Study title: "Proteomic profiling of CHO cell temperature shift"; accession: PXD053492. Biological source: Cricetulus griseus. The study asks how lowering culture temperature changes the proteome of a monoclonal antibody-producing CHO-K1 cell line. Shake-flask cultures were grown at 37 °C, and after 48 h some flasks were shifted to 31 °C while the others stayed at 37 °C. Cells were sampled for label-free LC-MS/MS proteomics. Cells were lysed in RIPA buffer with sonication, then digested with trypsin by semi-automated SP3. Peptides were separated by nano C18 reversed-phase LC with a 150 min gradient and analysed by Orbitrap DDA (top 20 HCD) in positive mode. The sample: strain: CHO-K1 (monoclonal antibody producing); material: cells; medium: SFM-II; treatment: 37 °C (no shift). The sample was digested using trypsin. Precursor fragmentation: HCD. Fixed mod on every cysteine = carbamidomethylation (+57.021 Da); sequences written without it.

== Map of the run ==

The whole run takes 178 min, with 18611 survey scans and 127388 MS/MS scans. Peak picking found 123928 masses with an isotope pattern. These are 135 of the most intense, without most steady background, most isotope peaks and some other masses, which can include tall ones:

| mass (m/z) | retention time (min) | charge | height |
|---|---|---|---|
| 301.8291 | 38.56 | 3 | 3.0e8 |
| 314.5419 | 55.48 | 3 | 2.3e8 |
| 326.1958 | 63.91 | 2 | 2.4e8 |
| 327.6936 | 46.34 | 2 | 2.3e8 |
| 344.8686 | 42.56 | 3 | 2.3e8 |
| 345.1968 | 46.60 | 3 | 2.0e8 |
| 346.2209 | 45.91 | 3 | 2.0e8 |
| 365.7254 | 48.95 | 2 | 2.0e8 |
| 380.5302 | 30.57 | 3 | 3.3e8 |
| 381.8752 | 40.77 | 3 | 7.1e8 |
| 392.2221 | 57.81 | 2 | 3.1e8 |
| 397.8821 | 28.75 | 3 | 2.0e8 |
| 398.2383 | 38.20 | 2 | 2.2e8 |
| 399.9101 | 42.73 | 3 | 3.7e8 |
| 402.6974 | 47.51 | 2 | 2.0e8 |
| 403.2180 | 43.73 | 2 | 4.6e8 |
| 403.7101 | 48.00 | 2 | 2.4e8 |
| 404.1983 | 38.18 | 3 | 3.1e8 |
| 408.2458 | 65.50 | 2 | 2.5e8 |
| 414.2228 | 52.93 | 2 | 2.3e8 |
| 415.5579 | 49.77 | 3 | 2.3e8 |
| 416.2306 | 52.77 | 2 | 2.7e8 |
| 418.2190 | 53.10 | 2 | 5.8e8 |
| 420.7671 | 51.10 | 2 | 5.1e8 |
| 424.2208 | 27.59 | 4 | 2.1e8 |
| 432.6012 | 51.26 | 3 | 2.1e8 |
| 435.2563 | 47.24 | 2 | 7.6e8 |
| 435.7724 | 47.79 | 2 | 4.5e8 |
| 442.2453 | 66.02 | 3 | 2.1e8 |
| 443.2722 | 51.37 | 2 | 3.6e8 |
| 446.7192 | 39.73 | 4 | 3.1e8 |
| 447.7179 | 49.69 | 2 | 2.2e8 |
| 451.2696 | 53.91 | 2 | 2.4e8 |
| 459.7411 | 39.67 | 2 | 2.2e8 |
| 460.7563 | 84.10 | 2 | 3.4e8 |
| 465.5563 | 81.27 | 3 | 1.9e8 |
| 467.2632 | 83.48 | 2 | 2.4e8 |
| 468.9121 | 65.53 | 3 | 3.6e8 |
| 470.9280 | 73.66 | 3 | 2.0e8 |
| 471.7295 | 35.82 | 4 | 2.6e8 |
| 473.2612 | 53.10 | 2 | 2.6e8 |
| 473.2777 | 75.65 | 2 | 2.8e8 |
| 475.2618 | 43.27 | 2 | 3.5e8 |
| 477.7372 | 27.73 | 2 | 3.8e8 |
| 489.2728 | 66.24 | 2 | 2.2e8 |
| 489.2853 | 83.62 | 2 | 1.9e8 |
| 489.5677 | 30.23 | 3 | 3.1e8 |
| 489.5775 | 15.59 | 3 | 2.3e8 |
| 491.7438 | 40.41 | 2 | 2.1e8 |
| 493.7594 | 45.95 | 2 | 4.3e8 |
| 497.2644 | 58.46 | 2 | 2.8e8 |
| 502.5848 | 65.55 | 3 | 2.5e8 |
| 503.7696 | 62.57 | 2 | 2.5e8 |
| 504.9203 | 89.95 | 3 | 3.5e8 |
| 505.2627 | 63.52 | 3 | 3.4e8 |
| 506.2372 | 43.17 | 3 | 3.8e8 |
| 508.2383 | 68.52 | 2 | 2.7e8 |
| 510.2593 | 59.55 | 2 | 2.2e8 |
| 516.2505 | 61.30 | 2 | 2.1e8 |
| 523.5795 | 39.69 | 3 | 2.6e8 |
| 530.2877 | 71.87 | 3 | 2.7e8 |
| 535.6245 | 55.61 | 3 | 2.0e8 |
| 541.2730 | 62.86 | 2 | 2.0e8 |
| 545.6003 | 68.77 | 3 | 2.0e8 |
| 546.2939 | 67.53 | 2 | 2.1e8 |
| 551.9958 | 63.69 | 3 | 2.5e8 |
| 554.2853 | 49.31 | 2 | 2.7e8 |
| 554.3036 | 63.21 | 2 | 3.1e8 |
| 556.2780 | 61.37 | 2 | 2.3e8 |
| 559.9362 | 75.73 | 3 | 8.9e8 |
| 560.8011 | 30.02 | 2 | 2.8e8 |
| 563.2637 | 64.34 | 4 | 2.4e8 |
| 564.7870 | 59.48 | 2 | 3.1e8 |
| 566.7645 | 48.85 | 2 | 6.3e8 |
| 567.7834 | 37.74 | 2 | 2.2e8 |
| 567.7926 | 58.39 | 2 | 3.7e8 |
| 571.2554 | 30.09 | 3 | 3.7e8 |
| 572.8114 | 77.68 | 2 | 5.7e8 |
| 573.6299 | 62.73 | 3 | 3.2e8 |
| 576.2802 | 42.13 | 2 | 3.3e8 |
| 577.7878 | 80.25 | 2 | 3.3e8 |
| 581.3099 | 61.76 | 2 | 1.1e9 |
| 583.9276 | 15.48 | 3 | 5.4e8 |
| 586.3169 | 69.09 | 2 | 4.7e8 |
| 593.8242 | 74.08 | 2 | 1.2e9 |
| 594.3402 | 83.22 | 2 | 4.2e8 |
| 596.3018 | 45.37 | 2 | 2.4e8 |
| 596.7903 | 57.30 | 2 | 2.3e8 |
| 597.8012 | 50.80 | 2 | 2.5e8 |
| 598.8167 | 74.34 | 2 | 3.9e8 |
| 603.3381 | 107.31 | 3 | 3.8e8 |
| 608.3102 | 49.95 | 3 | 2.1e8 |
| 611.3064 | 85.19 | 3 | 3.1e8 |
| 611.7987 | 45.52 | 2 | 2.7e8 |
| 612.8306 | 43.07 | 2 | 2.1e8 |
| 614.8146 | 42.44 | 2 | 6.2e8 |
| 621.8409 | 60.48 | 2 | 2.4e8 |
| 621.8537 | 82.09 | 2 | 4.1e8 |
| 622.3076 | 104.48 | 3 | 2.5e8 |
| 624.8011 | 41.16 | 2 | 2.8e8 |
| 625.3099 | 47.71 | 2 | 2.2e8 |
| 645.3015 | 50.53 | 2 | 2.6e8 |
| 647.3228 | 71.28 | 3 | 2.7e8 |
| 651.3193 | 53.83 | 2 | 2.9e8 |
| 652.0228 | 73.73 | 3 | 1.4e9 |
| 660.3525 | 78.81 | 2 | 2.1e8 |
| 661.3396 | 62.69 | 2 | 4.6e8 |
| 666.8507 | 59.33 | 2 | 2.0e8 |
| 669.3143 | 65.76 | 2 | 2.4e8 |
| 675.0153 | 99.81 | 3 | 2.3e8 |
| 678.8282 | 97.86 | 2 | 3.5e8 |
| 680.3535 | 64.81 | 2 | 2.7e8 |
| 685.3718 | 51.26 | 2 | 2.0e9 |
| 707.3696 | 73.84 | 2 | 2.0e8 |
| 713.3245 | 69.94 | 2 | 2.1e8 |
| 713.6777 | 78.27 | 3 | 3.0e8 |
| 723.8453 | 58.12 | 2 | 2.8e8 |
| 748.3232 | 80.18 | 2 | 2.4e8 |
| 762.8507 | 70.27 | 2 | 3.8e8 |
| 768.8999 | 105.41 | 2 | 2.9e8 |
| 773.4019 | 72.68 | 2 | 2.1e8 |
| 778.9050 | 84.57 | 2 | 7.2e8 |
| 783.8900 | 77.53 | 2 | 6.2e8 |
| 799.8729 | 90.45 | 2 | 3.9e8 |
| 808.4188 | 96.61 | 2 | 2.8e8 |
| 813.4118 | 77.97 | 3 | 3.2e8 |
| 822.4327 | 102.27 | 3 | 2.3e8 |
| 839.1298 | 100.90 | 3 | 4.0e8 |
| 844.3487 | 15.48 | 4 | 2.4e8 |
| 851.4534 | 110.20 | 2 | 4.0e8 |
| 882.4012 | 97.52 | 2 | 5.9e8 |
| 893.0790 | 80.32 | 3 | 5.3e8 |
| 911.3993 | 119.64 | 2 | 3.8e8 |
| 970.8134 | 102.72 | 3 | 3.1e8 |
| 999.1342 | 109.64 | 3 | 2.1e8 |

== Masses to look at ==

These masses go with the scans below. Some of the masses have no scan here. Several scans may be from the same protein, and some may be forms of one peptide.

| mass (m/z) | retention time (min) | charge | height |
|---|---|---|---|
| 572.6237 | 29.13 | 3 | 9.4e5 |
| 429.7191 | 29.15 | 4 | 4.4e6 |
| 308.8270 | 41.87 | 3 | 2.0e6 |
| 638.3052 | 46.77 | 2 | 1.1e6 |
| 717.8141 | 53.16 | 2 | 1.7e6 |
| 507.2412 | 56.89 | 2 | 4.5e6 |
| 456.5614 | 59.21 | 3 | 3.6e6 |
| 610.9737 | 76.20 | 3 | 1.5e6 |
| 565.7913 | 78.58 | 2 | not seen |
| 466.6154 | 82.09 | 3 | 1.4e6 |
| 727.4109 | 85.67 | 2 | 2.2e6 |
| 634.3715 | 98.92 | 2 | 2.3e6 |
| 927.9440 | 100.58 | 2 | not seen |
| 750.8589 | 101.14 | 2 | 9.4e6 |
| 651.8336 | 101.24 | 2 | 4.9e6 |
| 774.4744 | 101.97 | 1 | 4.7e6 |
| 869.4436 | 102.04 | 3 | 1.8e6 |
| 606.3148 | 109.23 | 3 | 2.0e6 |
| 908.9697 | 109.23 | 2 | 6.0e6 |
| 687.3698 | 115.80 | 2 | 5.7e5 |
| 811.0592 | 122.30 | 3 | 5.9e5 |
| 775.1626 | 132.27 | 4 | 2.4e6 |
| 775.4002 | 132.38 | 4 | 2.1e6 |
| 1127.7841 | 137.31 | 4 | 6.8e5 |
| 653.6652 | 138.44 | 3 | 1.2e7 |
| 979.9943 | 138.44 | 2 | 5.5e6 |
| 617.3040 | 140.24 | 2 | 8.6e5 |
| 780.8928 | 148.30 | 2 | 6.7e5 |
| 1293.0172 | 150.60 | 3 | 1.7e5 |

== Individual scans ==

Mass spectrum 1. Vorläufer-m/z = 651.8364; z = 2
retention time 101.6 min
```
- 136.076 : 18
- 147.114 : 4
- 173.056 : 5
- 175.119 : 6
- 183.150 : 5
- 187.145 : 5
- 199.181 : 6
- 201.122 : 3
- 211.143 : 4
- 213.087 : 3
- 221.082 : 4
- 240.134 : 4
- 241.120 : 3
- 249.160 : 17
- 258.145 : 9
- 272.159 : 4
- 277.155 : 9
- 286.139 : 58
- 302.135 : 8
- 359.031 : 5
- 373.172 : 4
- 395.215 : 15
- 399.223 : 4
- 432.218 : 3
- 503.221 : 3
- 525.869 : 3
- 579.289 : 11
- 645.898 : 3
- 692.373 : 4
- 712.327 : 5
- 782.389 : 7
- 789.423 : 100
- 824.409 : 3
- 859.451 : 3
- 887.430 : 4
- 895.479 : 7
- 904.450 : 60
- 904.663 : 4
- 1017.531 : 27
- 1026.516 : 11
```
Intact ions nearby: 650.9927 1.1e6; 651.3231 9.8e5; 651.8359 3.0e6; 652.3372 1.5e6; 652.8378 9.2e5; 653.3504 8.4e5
Peptide candidates:
1) DGLIDPIFQER (0.99)
Interpreted peaks: 175.119 [y1 +R]; 432.218 [y3 +QE]; 579.289 [y4 +F]; 692.373 [y5 +I]; 789.423 [y6 +P]; 395.215 [y6^2+]; 904.450 [y7 +D]; 1017.531 [y8 +I]; 173.056 [b2 +DG]; 286.139 [b3 +L]; 399.223 [b4 +I]; 887.430 [y7-NH3]; 258.145 [a3]; 183.150 [int PI-CO]; 211.143 [int PI]; 213.087 [int DP]

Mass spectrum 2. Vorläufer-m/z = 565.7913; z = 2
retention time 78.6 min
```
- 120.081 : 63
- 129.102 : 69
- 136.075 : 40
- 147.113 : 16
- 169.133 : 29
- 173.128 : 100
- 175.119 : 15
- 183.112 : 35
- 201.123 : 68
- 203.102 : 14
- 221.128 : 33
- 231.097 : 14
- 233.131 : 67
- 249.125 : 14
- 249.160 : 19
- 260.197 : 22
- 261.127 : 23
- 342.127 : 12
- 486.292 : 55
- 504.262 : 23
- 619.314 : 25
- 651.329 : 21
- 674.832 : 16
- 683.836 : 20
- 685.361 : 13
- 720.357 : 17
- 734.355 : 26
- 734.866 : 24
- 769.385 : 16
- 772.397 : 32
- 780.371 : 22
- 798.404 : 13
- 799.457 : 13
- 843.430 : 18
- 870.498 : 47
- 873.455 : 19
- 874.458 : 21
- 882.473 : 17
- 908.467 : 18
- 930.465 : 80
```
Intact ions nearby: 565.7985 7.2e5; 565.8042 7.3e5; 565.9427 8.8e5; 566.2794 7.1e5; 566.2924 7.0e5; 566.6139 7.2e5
Peptide candidates:
1) SLSASSLFYR (0.99)
Interpreted peaks: 175.119 [y1 +R]; 685.361 [y5]; 772.397 [y6 +S]; 843.430 [y7 +A]; 930.465 [y8 +S]; 201.123 [b2 +SL]; 183.112 [b2-H2O]; 173.128 [a2]; 120.081 [imm F]; 136.075 [imm Y]

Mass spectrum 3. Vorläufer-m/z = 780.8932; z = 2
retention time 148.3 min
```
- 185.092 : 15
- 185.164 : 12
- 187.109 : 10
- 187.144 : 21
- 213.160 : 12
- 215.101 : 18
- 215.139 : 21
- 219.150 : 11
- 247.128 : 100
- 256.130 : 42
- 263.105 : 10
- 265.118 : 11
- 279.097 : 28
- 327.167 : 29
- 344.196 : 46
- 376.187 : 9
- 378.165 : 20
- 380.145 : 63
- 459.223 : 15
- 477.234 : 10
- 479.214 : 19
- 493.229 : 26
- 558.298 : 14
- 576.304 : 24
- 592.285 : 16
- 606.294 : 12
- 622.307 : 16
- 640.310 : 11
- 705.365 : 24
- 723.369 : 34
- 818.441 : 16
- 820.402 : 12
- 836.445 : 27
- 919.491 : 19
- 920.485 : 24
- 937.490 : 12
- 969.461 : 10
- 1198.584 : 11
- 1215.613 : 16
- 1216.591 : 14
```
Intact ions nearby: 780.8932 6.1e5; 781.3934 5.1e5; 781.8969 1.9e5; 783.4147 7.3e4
Peptide candidates:
1) LTFVDFLTYDVLD (0.98)
Interpreted peaks: 247.128 [y2 +LD]; 215.139 [b2 +LT]; 576.304 [b5 +FVD]; 723.369 [b6 +F]; 836.445 [b7 +L]; 937.490 [b8 +T]; 1215.613 [b10 +YD]; 820.402 [y7-H2O]; 344.196 [b3-H2O]; 558.298 [b5-H2O]; 705.365 [b6-H2O]; 818.441 [b7-H2O]; 919.491 [b8-H2O]; 187.144 [a2]; 185.164 [int VL-CO]; 187.109 [int VD-CO]; 213.160 [int VL]; 215.101 [int VD]; 265.118 [int TY]; 279.097 [int YD]; 376.187 [int DFL]; 378.165 [int YDV]; 380.145 [int TYD]; 477.234 [int DFLT]; 479.214 [int TYDV]; 493.229 [int LTYD]

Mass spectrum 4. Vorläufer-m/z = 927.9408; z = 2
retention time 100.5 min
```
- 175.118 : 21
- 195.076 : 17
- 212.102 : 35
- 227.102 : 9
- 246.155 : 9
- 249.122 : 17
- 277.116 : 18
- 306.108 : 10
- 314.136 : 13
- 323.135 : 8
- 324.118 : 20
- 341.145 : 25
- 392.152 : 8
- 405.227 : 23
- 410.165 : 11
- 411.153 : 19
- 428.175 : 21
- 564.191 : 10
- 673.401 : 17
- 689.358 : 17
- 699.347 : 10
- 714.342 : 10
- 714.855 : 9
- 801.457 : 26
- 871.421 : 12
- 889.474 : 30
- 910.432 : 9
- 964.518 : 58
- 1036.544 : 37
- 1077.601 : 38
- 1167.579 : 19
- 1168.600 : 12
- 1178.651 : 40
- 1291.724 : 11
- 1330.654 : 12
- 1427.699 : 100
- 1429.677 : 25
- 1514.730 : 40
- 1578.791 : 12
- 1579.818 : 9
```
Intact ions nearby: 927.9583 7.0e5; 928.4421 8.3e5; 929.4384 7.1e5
Peptide candidates:
1) NPESPYMFSLSLNEAR (0.90)
Interpreted peaks: 175.118 [y1 +R]; 246.155 [y2 +A]; 689.358 [y6]; 889.474 [y8 +SL]; 1036.544 [y9 +F]; 1167.579 [y10 +M]; 1330.654 [y11 +Y]; 1427.699 [y12 +P]; 714.342 [y12^2+]; 1514.730 [y13 +S]; 212.102 [b2 +NP]; 341.145 [b3 +E]; 428.175 [b4 +S]; 195.076 [b2-NH3]; 323.135 [b3-H2O]; 324.118 [b3-NH3]; 410.165 [b4-H2O]; 411.153 [b4-NH3]; 227.102 [int PE]; 314.136 [int PES]
Probably co-isolated: FEDGDLTLYQSNAILR, 2+, precursor 927.96. Ions: 277.116 [b2]; 564.191 [b5]; 673.401 [y6]; 801.457 [y7]; 964.518 [y8]; 1077.601 [y9]; 1178.651 [y10]

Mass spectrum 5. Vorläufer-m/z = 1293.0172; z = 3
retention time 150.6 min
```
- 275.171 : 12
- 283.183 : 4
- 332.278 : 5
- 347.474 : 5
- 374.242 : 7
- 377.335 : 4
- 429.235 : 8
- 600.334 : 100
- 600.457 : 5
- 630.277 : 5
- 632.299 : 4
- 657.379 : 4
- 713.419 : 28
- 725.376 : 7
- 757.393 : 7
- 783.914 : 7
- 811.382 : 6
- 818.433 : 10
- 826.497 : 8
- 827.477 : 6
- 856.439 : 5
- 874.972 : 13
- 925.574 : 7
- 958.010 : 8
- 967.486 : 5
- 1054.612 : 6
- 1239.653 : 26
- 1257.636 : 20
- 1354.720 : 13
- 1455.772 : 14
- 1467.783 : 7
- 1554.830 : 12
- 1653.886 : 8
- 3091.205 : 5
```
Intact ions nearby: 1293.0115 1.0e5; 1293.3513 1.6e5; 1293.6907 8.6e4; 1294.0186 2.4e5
Peptide candidates:
1) VTVEPQASGTSSLPLVSLFFYVVTDGQEVLLPEVGAK (0.90)
Interpreted peaks: 275.171 [y3 +GAK]; 374.242 [y4 +V]; 600.334 [y6 +PE]; 713.419 [y7 +L]; 826.497 [y8 +L]; 925.574 [y9 +V]; 1054.612 [y10 +E]; 1354.720 [y13 +DGQ]; 1455.772 [y14 +T]; 1554.830 [y15 +V]; 429.235 [b4]; 725.376 [b7 +PQA]; 1257.636 [b13]; 1467.783 [b15 +PL]; 1653.886 [b17 +VS]

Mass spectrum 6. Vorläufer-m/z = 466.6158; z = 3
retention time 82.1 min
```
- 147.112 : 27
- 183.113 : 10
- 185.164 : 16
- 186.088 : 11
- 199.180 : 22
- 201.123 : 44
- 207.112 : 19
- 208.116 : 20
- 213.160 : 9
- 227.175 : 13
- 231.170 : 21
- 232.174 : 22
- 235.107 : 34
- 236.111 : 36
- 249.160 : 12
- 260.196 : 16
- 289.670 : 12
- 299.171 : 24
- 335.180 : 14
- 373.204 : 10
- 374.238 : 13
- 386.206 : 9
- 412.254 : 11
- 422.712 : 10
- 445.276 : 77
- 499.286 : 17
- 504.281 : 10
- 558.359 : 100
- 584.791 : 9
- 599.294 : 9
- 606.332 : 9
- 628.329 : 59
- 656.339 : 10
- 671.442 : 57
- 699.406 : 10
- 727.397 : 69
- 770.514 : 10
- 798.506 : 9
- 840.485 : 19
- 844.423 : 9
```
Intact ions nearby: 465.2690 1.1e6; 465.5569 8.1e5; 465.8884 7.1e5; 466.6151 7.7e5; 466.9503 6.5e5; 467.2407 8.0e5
Peptide candidates:
1) KQELEVLIANIK (0.99)
Interpreted peaks: 147.112 [y1 +K]; 260.196 [y2 +I]; 374.238 [y3 +N]; 445.276 [y4 +A]; 558.359 [y5 +I]; 671.442 [y6 +L]; 770.514 [y7 +V]; 386.206 [b3 +KQE]; 499.286 [b4 +L]; 628.329 [b5 +E]; 727.397 [b6 +V]; 840.485 [b7 +L]; 699.406 [a6]; 185.164 [int VL-CO]; 186.088 [int AN]; 199.180 [int LI-CO]; 213.160 [int VL]; 227.175 [int LI]; 299.171 [int IAN]; 412.254 [int LIAN]

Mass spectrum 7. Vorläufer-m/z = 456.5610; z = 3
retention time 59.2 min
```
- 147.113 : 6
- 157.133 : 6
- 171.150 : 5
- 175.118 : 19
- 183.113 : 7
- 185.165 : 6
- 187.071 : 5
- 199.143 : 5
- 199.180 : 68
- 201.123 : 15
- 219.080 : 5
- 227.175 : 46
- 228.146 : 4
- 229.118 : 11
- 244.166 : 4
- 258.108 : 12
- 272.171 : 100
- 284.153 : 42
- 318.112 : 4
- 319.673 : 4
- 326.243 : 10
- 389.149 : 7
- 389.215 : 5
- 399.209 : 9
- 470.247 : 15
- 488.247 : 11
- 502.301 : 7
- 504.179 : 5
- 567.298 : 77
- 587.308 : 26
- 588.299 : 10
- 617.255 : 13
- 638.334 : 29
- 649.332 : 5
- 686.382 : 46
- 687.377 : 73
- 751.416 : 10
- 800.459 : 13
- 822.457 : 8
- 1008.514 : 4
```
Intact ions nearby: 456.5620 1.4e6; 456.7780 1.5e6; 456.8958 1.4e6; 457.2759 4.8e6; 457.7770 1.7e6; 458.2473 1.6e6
Peptide candidates:
1) LDMGEALAPASHR (0.99)
Interpreted peaks: 175.118 [y1 +R]; 399.209 [y3 +SH]; 470.247 [y4 +A]; 567.298 [y5 +P]; 284.153 [y5^2+]; 638.334 [y6 +A]; 319.673 [y6^2+]; 751.416 [y7 +L]; 822.457 [y8 +A]; 1008.514 [y10 +GE]; 229.118 [b2 +LD]; 617.255 [b6]; 201.123 [a2]; 258.108 [int GEA]; 318.112 [int MGE]; 389.149 [int MGEA]

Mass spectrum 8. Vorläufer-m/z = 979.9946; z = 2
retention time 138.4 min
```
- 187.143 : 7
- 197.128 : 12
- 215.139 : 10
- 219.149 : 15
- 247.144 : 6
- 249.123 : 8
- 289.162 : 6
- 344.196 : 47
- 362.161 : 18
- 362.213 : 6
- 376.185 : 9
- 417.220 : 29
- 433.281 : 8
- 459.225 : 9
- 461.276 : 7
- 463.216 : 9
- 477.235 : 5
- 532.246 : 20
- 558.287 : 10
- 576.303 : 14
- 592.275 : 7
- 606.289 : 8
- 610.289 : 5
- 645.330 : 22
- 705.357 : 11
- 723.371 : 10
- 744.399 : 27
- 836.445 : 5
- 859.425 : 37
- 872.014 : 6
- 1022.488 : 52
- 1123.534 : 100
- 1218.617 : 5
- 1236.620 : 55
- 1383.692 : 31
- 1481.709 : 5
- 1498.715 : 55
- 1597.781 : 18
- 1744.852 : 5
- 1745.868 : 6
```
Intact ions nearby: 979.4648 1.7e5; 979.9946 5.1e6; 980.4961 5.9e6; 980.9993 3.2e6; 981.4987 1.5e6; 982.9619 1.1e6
Relative to scan 3, this peptide measures about 398.20 Da heavier. The peaks in common include scan 3's b2, b5, b6 and b7. Moved by the same mass: that scan's y2 to 645.330 (y5 here).
Peptide candidates:
1) LTFVDFLTYDVLDQNR (0.99)
Interpreted peaks: 289.162 [y2 +NR]; 417.220 [y3 +Q]; 532.246 [y4 +D]; 645.330 [y5 +L]; 744.399 [y6 +V]; 859.425 [y7 +D]; 1022.488 [y8 +Y]; 1123.534 [y9 +T]; 1236.620 [y10 +L]; 1383.692 [y11 +F]; 1498.715 [y12 +D]; 1597.781 [y13 +V]; 1744.852 [y14 +F]; 215.139 [b2 +LT]; 461.276 [b4 +FV]; 576.303 [b5 +D]; 723.371 [b6 +F]; 836.445 [b7 +L]; 1218.617 [y10-H2O]; 197.128 [b2-H2O]; 344.196 [b3-H2O]; 558.287 [b5-H2O]; 705.357 [b6-H2O]; 187.143 [a2]; 433.281 [a4]; 219.149 [int FV-CO]; 247.144 [int FV]; 249.123 [int TF]; 376.185 [int DFL]; 463.216 [int TFVD]; 477.235 [int DFLT]; 1745.868 [y14 13C]

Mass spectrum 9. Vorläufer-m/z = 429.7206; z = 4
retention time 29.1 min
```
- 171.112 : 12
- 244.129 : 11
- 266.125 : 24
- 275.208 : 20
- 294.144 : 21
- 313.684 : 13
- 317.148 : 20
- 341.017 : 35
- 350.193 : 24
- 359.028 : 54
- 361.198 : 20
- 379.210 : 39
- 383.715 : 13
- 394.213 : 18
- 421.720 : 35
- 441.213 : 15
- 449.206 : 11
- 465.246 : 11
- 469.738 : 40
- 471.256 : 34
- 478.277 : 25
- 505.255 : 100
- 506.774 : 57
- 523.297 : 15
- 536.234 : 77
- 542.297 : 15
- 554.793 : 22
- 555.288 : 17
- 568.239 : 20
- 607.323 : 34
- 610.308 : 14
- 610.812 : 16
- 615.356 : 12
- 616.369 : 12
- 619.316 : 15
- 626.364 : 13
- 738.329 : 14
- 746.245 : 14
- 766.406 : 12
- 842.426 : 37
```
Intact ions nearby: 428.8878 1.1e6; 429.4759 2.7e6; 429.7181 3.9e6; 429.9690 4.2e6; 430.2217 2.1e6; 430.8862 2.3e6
Peptide candidates:
1) DKYEPAAVSEHVDKK (0.99)
Interpreted peaks: 275.208 [y2 +KK]; 626.364 [y5 +HVD]; 313.684 [y5^2+]; 842.426 [y7 +SE]; 421.720 [y7^2+]; 471.256 [y8^2+ +V]; 506.774 [y9^2+ +A]; 542.297 [y10^2+ +A]; 394.213 [y11^3+ +P]; 244.129 [b2 +DK]; 536.234 [b4 +YE]; 317.148 [b5^2+ +P]

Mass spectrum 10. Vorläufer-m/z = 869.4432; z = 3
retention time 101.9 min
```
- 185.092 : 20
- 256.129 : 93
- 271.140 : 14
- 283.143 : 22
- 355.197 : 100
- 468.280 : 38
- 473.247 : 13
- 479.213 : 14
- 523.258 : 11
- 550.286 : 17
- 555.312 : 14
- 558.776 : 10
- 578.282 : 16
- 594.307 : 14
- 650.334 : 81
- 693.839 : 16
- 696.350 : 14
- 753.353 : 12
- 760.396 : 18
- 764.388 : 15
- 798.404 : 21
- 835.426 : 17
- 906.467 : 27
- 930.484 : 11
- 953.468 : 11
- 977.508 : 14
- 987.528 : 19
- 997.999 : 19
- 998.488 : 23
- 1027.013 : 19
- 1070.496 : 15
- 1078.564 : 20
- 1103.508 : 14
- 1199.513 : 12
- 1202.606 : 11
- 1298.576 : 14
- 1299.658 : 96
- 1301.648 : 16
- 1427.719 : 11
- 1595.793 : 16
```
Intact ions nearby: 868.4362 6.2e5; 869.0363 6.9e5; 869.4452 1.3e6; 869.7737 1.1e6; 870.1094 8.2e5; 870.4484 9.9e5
Peptide candidates:
1) [Acetyl]-AAAVLSGPSAGSPAGAPGGTGGLSTVGSGPR (0.90)
Interpreted peaks: 473.247 [y5]; 760.396 [y8 +STV]; 930.484 [y10 +GL]; 987.528 [y11 +G]; 1202.606 [y14 +GGT]; 1299.658 [y15 +P]; 650.334 [y15^2+]; 1427.719 [y17 +GA]; 1595.793 [y19 +PA]; 798.404 [y19^2+]; 997.999 [y24^2+]; 185.092 [b2 +[Acetyl]-AA]; 256.129 [b3 +A]; 355.197 [b4 +V]; 468.280 [b5 +L]; 555.312 [b6 +S]; 906.467 [b11-H2O]

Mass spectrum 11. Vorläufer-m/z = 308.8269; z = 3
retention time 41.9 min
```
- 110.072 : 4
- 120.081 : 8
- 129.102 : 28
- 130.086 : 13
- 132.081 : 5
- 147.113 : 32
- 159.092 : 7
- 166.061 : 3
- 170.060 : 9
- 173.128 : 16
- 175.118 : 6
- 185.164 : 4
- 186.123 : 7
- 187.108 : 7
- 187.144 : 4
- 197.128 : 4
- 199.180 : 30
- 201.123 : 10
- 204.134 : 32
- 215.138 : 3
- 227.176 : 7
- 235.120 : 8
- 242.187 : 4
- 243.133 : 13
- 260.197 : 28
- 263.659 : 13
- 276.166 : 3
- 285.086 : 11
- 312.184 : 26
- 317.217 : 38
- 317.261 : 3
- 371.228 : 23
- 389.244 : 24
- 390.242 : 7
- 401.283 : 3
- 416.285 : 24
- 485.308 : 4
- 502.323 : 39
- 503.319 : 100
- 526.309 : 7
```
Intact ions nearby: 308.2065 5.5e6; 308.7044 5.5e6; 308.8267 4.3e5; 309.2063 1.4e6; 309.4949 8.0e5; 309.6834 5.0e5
Peptide candidates:
1) WDPHLTR (0.99)
Interpreted peaks: 175.118 [y1 +R]; 276.166 [y2 +T]; 526.309 [y4 +HL]; 263.659 [y4^2+]; 312.184 [y5^2+ +P]; 186.123 [y3-H2O^2+]; 110.072 [imm H]; 159.092 [imm W]

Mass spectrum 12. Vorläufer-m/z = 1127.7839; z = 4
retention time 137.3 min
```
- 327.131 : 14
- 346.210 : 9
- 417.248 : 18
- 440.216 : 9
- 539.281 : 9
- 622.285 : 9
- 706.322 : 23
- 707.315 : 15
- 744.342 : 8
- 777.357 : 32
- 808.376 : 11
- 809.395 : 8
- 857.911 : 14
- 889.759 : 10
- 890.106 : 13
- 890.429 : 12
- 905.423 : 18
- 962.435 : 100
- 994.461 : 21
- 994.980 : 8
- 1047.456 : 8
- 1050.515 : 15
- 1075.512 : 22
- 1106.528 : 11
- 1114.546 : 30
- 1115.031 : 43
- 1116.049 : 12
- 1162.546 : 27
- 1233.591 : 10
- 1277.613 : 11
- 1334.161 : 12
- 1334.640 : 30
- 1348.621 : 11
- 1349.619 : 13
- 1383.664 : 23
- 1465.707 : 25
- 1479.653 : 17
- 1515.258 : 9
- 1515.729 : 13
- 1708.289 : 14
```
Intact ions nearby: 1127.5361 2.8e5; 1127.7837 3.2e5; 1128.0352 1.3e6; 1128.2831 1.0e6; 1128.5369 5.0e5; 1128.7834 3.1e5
Peptide candidates:
1) HKQEDSLFEEMLQVSNAIQPDNIVYVMDASIGQACEAQAK with an M+1 precursor (0.50)
2) HKQEDSLFEEMLQVSN[Deamidated]AIQPDNIVYVMDASIGQACEAQAK (0.25)
3) HKQEDSLFEEMLQVSNAIQ[Deamidated]PDNIVYVMDASIGQACEAQAK (0.05)
4) none of these (0.20)
Interpreted peaks, taking the likeliest candidate: 346.210 [y3 +QAK]; 417.248 [y4 +A]; 706.322 [y6 +CE]; 777.357 [y7 +A]; 905.423 [y8 +Q]; 962.435 [y9 +G]; 1075.512 [y10 +I]; 1162.546 [y11 +S]; 1233.591 [y12 +A]; 1348.621 [y13 +D]; 1479.653 [y14 +M]; 622.285 [b10^2+]; 744.342 [b12^2+ +ML]; 808.376 [b13^2+ +Q]; 857.911 [b14^2+ +V]; 1050.515 [b18^2+]; 1114.546 [b19^2+ +Q]; 1277.613 [b22^2+ +PDN]; 1334.161 [b23^2+ +I]; 889.759 [b23^3+]; 1383.664 [b24^2+ +V]; 707.315 [b6-H2O]; 1708.289 [b30-NH3^2+]; 327.131 [int PDN]; 440.216 [int PDNI]; 539.281 [int PDNIV]; 1349.619 [y13 13C]

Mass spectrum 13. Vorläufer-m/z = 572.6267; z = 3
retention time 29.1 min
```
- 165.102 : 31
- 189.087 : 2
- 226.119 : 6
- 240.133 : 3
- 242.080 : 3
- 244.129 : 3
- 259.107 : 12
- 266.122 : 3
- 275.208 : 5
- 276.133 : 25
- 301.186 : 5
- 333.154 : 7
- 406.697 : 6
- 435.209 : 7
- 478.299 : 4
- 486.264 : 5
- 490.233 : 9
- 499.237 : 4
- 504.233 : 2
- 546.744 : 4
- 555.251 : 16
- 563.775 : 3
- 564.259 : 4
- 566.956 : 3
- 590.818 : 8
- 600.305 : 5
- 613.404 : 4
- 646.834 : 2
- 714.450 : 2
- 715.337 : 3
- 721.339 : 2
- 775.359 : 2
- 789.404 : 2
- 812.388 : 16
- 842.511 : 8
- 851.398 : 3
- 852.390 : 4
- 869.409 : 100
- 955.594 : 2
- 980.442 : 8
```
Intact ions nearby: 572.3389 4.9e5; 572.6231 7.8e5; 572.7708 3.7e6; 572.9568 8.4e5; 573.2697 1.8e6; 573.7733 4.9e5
Peptide candidates:
1) DKYEPAAVSEHVDKK (0.90)
Interpreted peaks: 275.208 [y2 +KK]; 590.818 [y11^2+]; 244.129 [b2 +DK]; 775.359 [b7]; 721.339 [b13^2+]; 646.834 [y12-NH3^2+]; 226.119 [b2-H2O]; 566.956 [parent-NH3^3+]
Probably co-isolated: FQGPDNGQGPK, 2+, precursor 572.77. Ions: 276.133 [b2]; 301.186 [y3]; 333.154 [b3]; 486.264 [y5]; 715.337 [y7]; 812.388 [y8]; 869.409 [y9]

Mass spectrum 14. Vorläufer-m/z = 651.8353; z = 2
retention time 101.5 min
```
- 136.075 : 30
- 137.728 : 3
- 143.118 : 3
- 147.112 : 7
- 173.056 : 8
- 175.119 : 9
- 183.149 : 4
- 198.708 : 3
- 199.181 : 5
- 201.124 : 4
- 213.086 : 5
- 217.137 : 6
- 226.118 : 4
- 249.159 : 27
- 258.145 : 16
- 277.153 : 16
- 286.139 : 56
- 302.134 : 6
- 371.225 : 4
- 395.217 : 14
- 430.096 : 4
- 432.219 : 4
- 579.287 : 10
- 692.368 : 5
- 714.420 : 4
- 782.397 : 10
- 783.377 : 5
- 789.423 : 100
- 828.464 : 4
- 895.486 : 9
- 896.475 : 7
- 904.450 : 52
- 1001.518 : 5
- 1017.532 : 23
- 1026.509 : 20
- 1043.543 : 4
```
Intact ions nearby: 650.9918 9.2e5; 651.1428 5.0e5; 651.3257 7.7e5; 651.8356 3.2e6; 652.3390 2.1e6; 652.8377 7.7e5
The same precursor as scan 1 and at about the same time. The peaks in common include that scan's y1, y3, y4, y5, y6, y6^2+, y7 and y8.
Peptide candidates:
1) DGLIDPIFQER (0.99)
Interpreted peaks: 175.119 [y1 +R]; 432.219 [y3 +QE]; 579.287 [y4 +F]; 692.368 [y5 +I]; 789.423 [y6 +P]; 395.217 [y6^2+]; 904.450 [y7 +D]; 1017.532 [y8 +I]; 173.056 [b2 +DG]; 286.139 [b3 +L]; 258.145 [a3]; 213.086 [int DP]

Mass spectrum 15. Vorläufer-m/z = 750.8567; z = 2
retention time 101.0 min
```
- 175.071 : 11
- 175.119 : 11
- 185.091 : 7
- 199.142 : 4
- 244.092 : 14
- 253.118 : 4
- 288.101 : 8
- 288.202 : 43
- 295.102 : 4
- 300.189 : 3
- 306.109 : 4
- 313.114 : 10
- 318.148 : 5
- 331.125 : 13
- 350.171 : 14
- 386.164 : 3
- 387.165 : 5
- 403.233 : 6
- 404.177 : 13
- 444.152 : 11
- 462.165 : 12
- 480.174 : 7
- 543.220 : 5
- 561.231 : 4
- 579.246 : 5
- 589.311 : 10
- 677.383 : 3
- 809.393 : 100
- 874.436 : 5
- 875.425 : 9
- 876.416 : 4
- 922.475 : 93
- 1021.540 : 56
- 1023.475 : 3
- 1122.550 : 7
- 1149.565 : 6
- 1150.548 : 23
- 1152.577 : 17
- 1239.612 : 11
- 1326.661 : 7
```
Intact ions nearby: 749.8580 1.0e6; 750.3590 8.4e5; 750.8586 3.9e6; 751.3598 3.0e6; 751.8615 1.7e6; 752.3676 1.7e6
Peptide candidates:
1) SSSSMVLGYWDIR (0.99)
Interpreted peaks: 175.119 [y1 +R]; 288.202 [y2 +I]; 403.233 [y3 +D]; 589.311 [y4 +W]; 809.393 [y6 +GY]; 922.475 [y7 +L]; 1021.540 [y8 +V]; 1152.577 [y9 +M]; 1239.612 [y10 +S]; 1326.661 [y11 +S]; 175.071 [b2 +SS]; 480.174 [b5 +SSM]; 579.246 [b6 +V]; 244.092 [b3-H2O]; 331.125 [b4-H2O]; 462.165 [b5-H2O]; 561.231 [b6-H2O]; 288.101 [int SSM-H2O]; 306.109 [int SSM]; 318.148 [int SMV]

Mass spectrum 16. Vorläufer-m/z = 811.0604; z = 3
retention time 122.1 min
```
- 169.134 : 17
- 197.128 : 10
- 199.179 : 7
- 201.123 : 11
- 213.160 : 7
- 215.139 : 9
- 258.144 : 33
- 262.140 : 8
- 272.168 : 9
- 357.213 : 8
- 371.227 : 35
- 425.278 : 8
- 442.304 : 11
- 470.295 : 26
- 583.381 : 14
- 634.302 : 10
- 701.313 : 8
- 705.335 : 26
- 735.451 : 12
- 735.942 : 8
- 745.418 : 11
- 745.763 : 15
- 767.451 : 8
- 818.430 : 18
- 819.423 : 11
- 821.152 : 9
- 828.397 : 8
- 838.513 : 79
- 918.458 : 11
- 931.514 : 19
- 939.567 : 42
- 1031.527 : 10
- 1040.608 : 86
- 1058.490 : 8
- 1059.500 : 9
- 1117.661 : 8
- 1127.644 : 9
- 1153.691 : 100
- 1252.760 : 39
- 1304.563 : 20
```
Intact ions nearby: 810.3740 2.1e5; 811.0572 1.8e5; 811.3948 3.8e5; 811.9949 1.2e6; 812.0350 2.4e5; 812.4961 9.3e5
Peptide candidates:
1) IPFYGSYTEMDPVIIASEGVDK (0.90)
Interpreted peaks: 262.140 [y2 +DK]; 634.302 [y6]; 705.335 [y7 +A]; 818.430 [y8 +I]; 931.514 [y9 +I]; 1127.644 [y11 +PV]; 828.397 [b7]; 1058.490 [b9 +TE]; 1304.563 [b11 +MD]; 918.458 [y17-H2O^2+]; 1059.500 [b9 13C]

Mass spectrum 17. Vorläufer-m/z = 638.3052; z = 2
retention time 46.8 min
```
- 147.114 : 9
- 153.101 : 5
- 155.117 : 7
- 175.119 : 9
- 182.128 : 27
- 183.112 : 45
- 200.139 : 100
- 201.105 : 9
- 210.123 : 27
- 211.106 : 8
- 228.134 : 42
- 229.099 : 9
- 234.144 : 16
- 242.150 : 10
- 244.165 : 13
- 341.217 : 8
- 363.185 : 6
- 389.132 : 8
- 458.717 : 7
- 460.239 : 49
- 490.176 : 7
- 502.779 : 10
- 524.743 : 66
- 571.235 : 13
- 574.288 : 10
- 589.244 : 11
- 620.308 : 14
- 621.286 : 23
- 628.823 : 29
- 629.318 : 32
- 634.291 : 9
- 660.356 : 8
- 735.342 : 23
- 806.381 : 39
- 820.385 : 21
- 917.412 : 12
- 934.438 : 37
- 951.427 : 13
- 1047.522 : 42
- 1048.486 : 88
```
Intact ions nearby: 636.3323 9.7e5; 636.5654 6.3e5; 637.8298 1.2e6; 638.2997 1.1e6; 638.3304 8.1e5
Peptide candidates:
1) QVPMCTVPESK (0.99)
Interpreted peaks: 147.114 [y1 +K]; 234.144 [y2 +S]; 363.185 [y3 +E]; 460.239 [y4 +P]; 660.356 [y6 +TV]; 820.385 [y7 +C]; 951.427 [y8 +M]; 1048.486 [y9 +P]; 524.743 [y9^2+]; 228.134 [b2 +QV]; 210.123 [b2-H2O]; 211.106 [b2-NH3]; 200.139 [a2]; 201.105 [int PM-CO]; 229.099 [int PM]; 389.132 [int PMC]; 490.176 [int PMCT]; 589.244 [int PMCTV]
Probably co-isolated: QVIQATAEQMR, 2+, precursor 637.83. Ions: 175.119 [y1]; 341.217 [b3]; 735.342 [y6]; 806.381 [y7]; 934.438 [y8]; 1047.522 [y9]

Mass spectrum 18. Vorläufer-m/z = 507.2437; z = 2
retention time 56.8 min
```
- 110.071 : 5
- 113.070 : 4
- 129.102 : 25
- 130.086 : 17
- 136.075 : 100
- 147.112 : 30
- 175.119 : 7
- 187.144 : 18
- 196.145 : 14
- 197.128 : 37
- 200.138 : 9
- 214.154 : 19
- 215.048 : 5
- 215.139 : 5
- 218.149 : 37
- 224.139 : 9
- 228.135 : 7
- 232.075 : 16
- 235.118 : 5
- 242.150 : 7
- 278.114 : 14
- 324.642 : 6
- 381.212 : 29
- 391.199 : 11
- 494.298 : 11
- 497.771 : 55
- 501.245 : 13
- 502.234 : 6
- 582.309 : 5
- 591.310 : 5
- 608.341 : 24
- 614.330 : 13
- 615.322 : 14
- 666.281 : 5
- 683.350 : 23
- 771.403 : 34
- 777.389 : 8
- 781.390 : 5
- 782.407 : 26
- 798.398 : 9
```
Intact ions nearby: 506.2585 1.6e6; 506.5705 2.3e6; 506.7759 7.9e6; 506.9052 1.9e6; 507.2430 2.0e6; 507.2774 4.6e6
Peptide candidates:
1) ACVTYFPR (0.99)
Interpreted peaks: 175.119 [y1 +R]; 582.309 [y4 +YFP]; 683.350 [y5 +T]; 782.407 [y6 +V]; 232.075 [b2 +AC]; 136.075 [imm Y]
Probably co-isolated: QLYNIYAK, 2+, precursor 506.78. Ions: 147.112 [y1]; 218.149 [y2]; 242.150 [b2]; 381.212 [y3]; 494.298 [y4]; 608.341 [y5]; 771.403 [y6]

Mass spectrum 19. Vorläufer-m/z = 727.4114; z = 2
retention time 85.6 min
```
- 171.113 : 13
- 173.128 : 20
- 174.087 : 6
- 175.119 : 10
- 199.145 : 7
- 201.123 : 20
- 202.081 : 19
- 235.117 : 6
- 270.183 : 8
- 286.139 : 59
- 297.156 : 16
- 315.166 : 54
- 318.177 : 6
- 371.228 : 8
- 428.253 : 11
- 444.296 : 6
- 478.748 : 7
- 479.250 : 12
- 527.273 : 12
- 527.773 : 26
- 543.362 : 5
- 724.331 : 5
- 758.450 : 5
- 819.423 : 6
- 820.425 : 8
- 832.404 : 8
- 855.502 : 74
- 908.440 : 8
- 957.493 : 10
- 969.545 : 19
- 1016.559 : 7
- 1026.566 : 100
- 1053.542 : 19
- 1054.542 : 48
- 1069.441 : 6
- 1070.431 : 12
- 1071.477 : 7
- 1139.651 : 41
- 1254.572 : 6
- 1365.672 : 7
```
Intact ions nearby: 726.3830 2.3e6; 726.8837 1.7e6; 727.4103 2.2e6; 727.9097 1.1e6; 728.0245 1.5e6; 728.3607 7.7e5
Peptide candidates:
1) NSLIGNPSQVLGVR (0.99)
Interpreted peaks: 175.119 [y1 +R]; 444.296 [y4 +LGV]; 543.362 [y5 +V]; 758.450 [y7 +SQ]; 855.502 [y8 +P]; 969.545 [y9 +N]; 1026.566 [y10 +G]; 1139.651 [y11 +I]; 202.081 [b2 +NS]; 315.166 [b3 +L]; 428.253 [b4 +I]; 297.156 [b3-H2O]; 174.087 [a2]; 171.113 [int IG]; 173.128 [int SL-CO]; 201.123 [int SL]; 270.183 [int VLG]; 371.228 [int SLIG]

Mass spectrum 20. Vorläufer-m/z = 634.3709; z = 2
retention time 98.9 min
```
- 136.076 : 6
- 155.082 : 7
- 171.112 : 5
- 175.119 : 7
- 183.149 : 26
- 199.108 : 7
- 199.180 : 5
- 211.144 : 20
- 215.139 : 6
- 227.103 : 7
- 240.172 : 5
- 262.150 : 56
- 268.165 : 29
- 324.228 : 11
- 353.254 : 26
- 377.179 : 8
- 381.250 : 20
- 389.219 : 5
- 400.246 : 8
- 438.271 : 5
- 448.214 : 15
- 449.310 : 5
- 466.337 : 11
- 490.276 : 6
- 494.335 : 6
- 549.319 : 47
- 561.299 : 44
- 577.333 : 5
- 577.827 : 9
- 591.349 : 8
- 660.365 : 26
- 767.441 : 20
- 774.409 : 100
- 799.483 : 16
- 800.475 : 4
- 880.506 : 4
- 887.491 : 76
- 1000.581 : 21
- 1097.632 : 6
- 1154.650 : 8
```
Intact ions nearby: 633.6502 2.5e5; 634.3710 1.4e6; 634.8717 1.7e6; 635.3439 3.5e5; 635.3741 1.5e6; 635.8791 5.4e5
Peptide candidates:
1) LGPLLNVLADSR (0.99)
Interpreted peaks: 175.119 [y1 +R]; 262.150 [y2 +S]; 377.179 [y3 +D]; 448.214 [y4 +A]; 561.299 [y5 +L]; 660.365 [y6 +V]; 774.409 [y7 +N]; 887.491 [y8 +L]; 1000.581 [y9 +L]; 1097.632 [y10 +P]; 549.319 [y10^2+]; 1154.650 [y11 +G]; 577.827 [y11^2+]; 171.112 [b2 +LG]; 268.165 [b3 +P]; 381.250 [b4 +L]; 494.335 [b5 +L]; 591.349 [b6-NH3]; 240.172 [a3]; 353.254 [a4]; 466.337 [a5]; 155.082 [int GP]; 183.149 [int PL-CO]; 211.144 [int PL]; 324.228 [int PLL]; 438.271 [int PLLN]

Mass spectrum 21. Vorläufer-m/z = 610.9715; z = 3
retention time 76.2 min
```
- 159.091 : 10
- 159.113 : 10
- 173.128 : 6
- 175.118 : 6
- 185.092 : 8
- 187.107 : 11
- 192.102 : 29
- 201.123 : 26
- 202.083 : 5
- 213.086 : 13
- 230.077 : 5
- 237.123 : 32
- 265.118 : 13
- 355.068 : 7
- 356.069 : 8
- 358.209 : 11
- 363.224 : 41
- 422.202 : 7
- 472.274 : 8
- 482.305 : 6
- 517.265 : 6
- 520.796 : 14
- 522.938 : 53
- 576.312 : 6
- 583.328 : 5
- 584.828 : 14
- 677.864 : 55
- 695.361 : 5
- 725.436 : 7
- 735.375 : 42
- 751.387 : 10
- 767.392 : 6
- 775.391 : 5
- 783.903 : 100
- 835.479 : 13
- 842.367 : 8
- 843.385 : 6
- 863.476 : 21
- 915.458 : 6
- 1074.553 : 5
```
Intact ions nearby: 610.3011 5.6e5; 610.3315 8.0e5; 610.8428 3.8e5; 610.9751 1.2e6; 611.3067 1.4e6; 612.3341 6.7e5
Peptide candidates:
1) YTPDWQSLDSRPLPR (0.99)
Interpreted peaks: 175.118 [y1 +R]; 482.305 [y4 +PLP]; 725.436 [y6 +SR]; 363.224 [y6^2+]; 520.796 [y9^2+ +SLD]; 584.828 [y10^2+ +Q]; 677.864 [y11^2+ +W]; 735.375 [y12^2+ +D]; 783.903 [y13^2+ +P]; 522.938 [y13^3+]; 265.118 [b2 +YT]; 576.312 [y10-NH3^2+]; 775.391 [y13-NH3^2+]; 237.123 [a2]; 173.128 [int SL-CO]; 185.092 [int PD-CO]; 201.123 [int SL]; 213.086 [int PD]; 159.091 [imm W]

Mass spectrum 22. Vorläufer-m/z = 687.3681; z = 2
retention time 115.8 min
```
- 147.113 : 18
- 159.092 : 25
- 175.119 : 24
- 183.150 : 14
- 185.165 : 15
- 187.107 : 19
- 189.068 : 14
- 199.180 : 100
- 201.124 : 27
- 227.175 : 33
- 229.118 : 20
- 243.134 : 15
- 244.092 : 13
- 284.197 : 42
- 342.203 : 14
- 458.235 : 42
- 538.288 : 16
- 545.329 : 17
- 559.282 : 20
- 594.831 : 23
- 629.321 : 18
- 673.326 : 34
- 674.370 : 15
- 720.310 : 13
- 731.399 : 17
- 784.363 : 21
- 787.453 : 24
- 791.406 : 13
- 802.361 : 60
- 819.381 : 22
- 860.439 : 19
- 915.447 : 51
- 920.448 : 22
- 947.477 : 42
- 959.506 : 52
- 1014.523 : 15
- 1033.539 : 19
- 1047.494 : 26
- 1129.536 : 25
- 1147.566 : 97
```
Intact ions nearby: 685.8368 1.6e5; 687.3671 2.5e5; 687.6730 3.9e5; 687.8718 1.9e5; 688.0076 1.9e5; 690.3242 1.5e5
Peptide candidates:
1) LLGMGDIEGLIDK (0.99)
Interpreted peaks: 147.113 [y1 +K]; 545.329 [y5]; 674.370 [y6 +E]; 787.453 [y7 +I]; 959.506 [y9 +GD]; 1147.566 [y11 +GM]; 227.175 [b2 +LL]; 284.197 [b3 +G]; 199.180 [a2]; 342.203 [int LID]

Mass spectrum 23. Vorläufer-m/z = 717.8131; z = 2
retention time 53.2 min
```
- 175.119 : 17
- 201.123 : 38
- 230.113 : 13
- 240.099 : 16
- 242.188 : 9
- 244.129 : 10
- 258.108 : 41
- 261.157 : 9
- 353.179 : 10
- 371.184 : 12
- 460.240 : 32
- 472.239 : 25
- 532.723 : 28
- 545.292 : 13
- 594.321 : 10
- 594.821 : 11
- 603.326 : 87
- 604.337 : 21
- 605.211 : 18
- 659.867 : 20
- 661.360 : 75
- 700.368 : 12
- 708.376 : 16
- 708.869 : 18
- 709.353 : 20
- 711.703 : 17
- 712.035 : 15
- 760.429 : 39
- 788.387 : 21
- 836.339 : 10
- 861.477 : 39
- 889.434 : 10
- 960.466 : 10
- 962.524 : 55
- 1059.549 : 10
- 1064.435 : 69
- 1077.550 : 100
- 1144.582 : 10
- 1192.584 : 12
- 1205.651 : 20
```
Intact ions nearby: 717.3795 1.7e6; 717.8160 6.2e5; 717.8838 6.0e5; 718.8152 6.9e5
Peptide candidates:
1) QEIPMCTDPESK (0.90)
Interpreted peaks: 460.240 [y4]; 836.339 [y7 +CTD]; 1064.435 [y9 +PM]; 532.723 [y9^2+]; 258.108 [b2 +QE]; 240.099 [b2-H2O]; 353.179 [b3-H2O]; 230.113 [a2]
Probably co-isolated: DIKDTTVGTLSQR, 2+, precursor 717.38. Ions: 175.119 [y1]; 472.239 [b4]; 604.337 [y5]; 661.360 [y6]; 760.429 [y7]; 861.477 [y8]; 962.524 [y9]; 1077.550 [y10]; 1205.651 [y11]

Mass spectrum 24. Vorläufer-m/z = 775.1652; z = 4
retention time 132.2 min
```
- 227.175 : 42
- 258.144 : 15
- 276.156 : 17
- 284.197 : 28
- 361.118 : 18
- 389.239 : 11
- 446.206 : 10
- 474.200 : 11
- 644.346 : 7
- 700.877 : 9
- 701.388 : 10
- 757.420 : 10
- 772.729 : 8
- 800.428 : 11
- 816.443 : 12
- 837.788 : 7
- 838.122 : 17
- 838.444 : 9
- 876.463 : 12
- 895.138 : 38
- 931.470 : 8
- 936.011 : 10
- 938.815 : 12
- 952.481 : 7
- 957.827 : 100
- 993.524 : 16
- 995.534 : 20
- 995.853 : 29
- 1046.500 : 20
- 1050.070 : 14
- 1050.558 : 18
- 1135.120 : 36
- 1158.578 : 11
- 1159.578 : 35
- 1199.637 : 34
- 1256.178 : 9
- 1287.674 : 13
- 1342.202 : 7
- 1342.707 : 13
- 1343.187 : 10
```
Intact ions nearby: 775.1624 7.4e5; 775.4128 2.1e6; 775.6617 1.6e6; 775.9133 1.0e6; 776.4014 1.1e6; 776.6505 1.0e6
Peptide candidates:
1) LLGMGDIEGLIDKVNELKLDDNEALIEK (0.99)
Interpreted peaks: 276.156 [y2 +EK]; 389.239 [y3 +I]; 816.443 [y7]; 931.470 [y8 +D]; 1046.500 [y9 +D]; 1159.578 [y10 +L]; 1287.674 [y11 +K]; 644.346 [y11^2+]; 700.877 [y12^2+ +L]; 936.011 [y16^2+]; 993.524 [y17^2+ +D]; 1050.070 [y18^2+ +I]; 1135.120 [y20^2+ +GL]; 1199.637 [y21^2+ +E]; 1256.178 [y22^2+ +I]; 837.788 [y22^3+]; 1342.202 [y24^2+ +GD]; 895.138 [y24^3+]; 938.815 [y25^3+ +M]; 957.827 [y26^3+ +G]; 995.534 [y27^3+ +L]; 227.175 [b2 +LL]; 284.197 [b3 +G]; 258.144 [y2-H2O]; 361.118 [int GMGD]; 838.122 [y22^3+ 13C]; 1342.707 [y24^2+ 13C]

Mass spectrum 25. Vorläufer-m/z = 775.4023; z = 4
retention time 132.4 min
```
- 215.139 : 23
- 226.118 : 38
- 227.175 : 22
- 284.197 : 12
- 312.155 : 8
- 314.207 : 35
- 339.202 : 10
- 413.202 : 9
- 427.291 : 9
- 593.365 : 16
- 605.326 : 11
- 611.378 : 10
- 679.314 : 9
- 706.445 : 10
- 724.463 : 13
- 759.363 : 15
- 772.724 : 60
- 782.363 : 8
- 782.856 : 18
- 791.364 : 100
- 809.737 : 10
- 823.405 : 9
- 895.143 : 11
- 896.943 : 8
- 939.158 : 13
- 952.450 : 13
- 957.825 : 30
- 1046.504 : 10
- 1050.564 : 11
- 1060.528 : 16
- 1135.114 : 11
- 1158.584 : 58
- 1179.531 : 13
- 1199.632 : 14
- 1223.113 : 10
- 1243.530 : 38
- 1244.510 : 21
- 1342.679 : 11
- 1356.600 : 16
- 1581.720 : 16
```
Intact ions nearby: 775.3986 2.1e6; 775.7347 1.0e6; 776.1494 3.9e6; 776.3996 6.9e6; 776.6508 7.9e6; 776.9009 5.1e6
Peptide candidates: no peptide assigned

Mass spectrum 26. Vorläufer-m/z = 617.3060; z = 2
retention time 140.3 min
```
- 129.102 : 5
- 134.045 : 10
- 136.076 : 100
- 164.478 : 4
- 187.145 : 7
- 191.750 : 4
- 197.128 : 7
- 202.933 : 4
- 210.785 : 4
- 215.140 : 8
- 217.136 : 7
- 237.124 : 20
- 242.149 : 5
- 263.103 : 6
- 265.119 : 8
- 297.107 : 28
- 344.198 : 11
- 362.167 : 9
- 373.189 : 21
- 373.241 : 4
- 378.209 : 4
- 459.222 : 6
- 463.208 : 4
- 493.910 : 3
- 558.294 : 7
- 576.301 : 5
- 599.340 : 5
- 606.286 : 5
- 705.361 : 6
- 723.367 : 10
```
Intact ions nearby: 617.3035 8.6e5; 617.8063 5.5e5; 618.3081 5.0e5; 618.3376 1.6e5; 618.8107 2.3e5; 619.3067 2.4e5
Against scan 3, this peptide measures about 327.17 Da lighter. Shared peaks include scan 3's b2, b5 and b6.
Peptide candidates:
1) LTFVDFLTYD (0.99)
Interpreted peaks: 134.045 [y1 +D]; 297.107 [y2 +Y]; 215.140 [b2 +LT]; 576.301 [b5 +FVD]; 723.367 [b6 +F]; 197.128 [b2-H2O]; 344.198 [b3-H2O]; 558.294 [b5-H2O]; 705.361 [b6-H2O]; 187.145 [a2]; 237.124 [int TY-CO]; 263.103 [int DF]; 265.119 [int TY]; 136.076 [imm Y]

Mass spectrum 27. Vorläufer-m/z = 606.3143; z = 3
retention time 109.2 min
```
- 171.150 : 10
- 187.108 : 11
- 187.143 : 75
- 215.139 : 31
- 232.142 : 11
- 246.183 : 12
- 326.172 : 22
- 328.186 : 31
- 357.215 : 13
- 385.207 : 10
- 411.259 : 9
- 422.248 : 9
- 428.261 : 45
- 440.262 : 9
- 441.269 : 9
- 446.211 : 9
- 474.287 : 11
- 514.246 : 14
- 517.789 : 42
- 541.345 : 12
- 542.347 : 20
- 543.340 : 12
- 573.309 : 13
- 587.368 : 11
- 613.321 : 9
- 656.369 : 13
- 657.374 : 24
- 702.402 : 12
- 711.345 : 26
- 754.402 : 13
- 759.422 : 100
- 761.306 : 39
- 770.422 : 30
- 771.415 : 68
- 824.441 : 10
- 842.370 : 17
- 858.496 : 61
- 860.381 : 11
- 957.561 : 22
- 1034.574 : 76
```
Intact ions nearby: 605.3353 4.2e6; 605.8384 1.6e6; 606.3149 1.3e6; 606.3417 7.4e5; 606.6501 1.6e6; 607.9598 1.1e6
Peptide candidates:
1) MSINAEDVVVGDLVEVK (0.99)
Interpreted peaks: 246.183 [y2 +VK]; 474.287 [y4 +VE]; 587.368 [y5 +L]; 702.402 [y6 +D]; 759.422 [y7 +G]; 858.496 [y8 +V]; 957.561 [y9 +V]; 446.211 [b4]; 761.306 [b7 +AED]; 860.381 [b8 +V]; 357.215 [y3-H2O]; 842.370 [b8-H2O]; 328.186 [int DLV]; 385.207 [int VGDL]; 441.269 [int LVEV]

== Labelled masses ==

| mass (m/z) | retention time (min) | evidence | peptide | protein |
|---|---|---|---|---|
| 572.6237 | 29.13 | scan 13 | DKYEPAAVSEHVDKK | Sodium/potassium-transporting ATPase subunit alpha (A0A061IKK9) |
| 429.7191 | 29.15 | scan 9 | DKYEPAAVSEHVDKK | Sodium/potassium-transporting ATPase subunit alpha (A0A061IKK9) |
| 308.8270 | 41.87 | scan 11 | WDPHLTR | Mogs |
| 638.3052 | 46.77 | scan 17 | QVPMCTVPESK | Constitutive coactivator of peroxisome proliferator-activated receptor gamma (G3HNT8) |
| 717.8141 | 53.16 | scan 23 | QEIPMCTDPESK | Constitutive coactivator of peroxisome proliferator-activated receptor gamma (G3HNT8) |
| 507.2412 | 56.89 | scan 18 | ACVTYFPR | Pelp1 |
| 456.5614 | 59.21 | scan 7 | LDMGEALAPASHR | Pelp1 |
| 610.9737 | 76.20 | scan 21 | YTPDWQSLDSRPLPR | Fuca1 |
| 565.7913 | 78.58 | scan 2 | SLSASSLFYR | Mogs |
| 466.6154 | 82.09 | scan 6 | KQELEVLIANIK | Spc25 |
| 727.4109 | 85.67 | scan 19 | NSLIGNPSQVLGVR | Spc25 |
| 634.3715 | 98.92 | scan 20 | LGPLLNVLADSR | Mogs |
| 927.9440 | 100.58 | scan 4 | NPESPYMFSLSLNEAR | Spc25 |
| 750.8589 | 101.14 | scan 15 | SSSSMVLGYWDIR | Gstm3 |
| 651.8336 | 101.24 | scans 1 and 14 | DGLIDPIFQER | Fuca1 |
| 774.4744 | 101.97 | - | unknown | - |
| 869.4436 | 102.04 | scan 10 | [Acetyl]-AAAVLSGPSAGSPAGAPGGTGGLSTVGSGPR | Pelp1 |
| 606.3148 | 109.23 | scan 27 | MSINAEDVVVGDLVEVK | Sodium/potassium-transporting ATPase subunit alpha (A0A061IKK9) |
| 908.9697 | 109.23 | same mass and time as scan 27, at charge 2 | MSINAEDVVVGDLVEVK | Sodium/potassium-transporting ATPase subunit alpha (A0A061IKK9) |
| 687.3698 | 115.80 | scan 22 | LLGMGDIEGLIDK | Srp54 |
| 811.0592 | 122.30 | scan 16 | IPFYGSYTEMDPVIIASEGVDK | Srp54 |
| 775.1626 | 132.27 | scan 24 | LLGMGDIEGLIDKVNELKLDDNEALIEK | Srp54 |
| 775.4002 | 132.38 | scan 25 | unknown | - |
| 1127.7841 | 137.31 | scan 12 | HKQEDSLFEEMLQVSNAIQPDNIVYVMDASIGQACEAQAK with an M+1 precursor (modification uncertain) | Srp54 |
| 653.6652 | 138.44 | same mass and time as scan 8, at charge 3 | LTFVDFLTYDVLDQNR | Gstm3 |
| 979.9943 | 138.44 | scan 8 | LTFVDFLTYDVLDQNR | Gstm3 |
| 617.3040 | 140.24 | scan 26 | LTFVDFLTYD | Gstm3 |
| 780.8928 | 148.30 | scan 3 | LTFVDFLTYDVLD | Gstm3 |
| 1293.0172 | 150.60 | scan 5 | VTVEPQASGTSSLPLVSLFFYVVTDGQEVLLPEVGAK | Mogs |

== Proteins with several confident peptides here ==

- Scans 1, 14 and 21: 2 peptides of Alpha-L-fucosidase (Fuca1, G3HMV7). These scans cover residues 33-47 and 340-350 of its 462 residues.
- Scans 2, 5, 11 and 20: 4 peptides of Mannosyl-oligosaccharide glucosidase (Mogs, A0A9J7K0I4). These scans cover residues 187-223, 459-465, 706-717 and 727-736 of its 834 residues.
- Scans 3, 8, 15 and 26: 4 peptides of Glutathione S-transferase (Gstm3, G3ILF1). These scans cover residues 5-17 and 159-174 of its 227 residues.
- Scans 4, 6 and 19: 3 peptides of Kinetochore protein SPC25 (Spc25, G3GU82). These scans cover residues 22-35, 95-106 and 167-182 of its 226 residues.
- Scans 7, 10 and 18: 3 peptides of Proline-, glutamic acid- and leucine-rich protein 1 (Pelp1, A0A8C2LCM9). These scans cover residues 2-32, 201-208 and 500-512 of its 1141 residues.
- Scans 9, 13 and 27: 2 peptides of Sodium/potassium-transporting ATPase subunit alpha (H671_1g1941, A0A061IKK9). These scans cover residues 28-42 and 198-214 of its 1059 residues.
- Scans 12, 16, 22 and 24: 4 peptides of Signal recognition particle 54 kDa protein (Srp54, A0A9J7JYH7). These scans cover residues 157-178, 195-234 and 294-321 of its 575 residues.
- Scans 17 and 23: 2 peptides of Constitutive coactivator of peroxisome proliferator-activated receptor gamma (I79_012432, G3HNT8). These scans cover residues 372-394 of its 830 residues.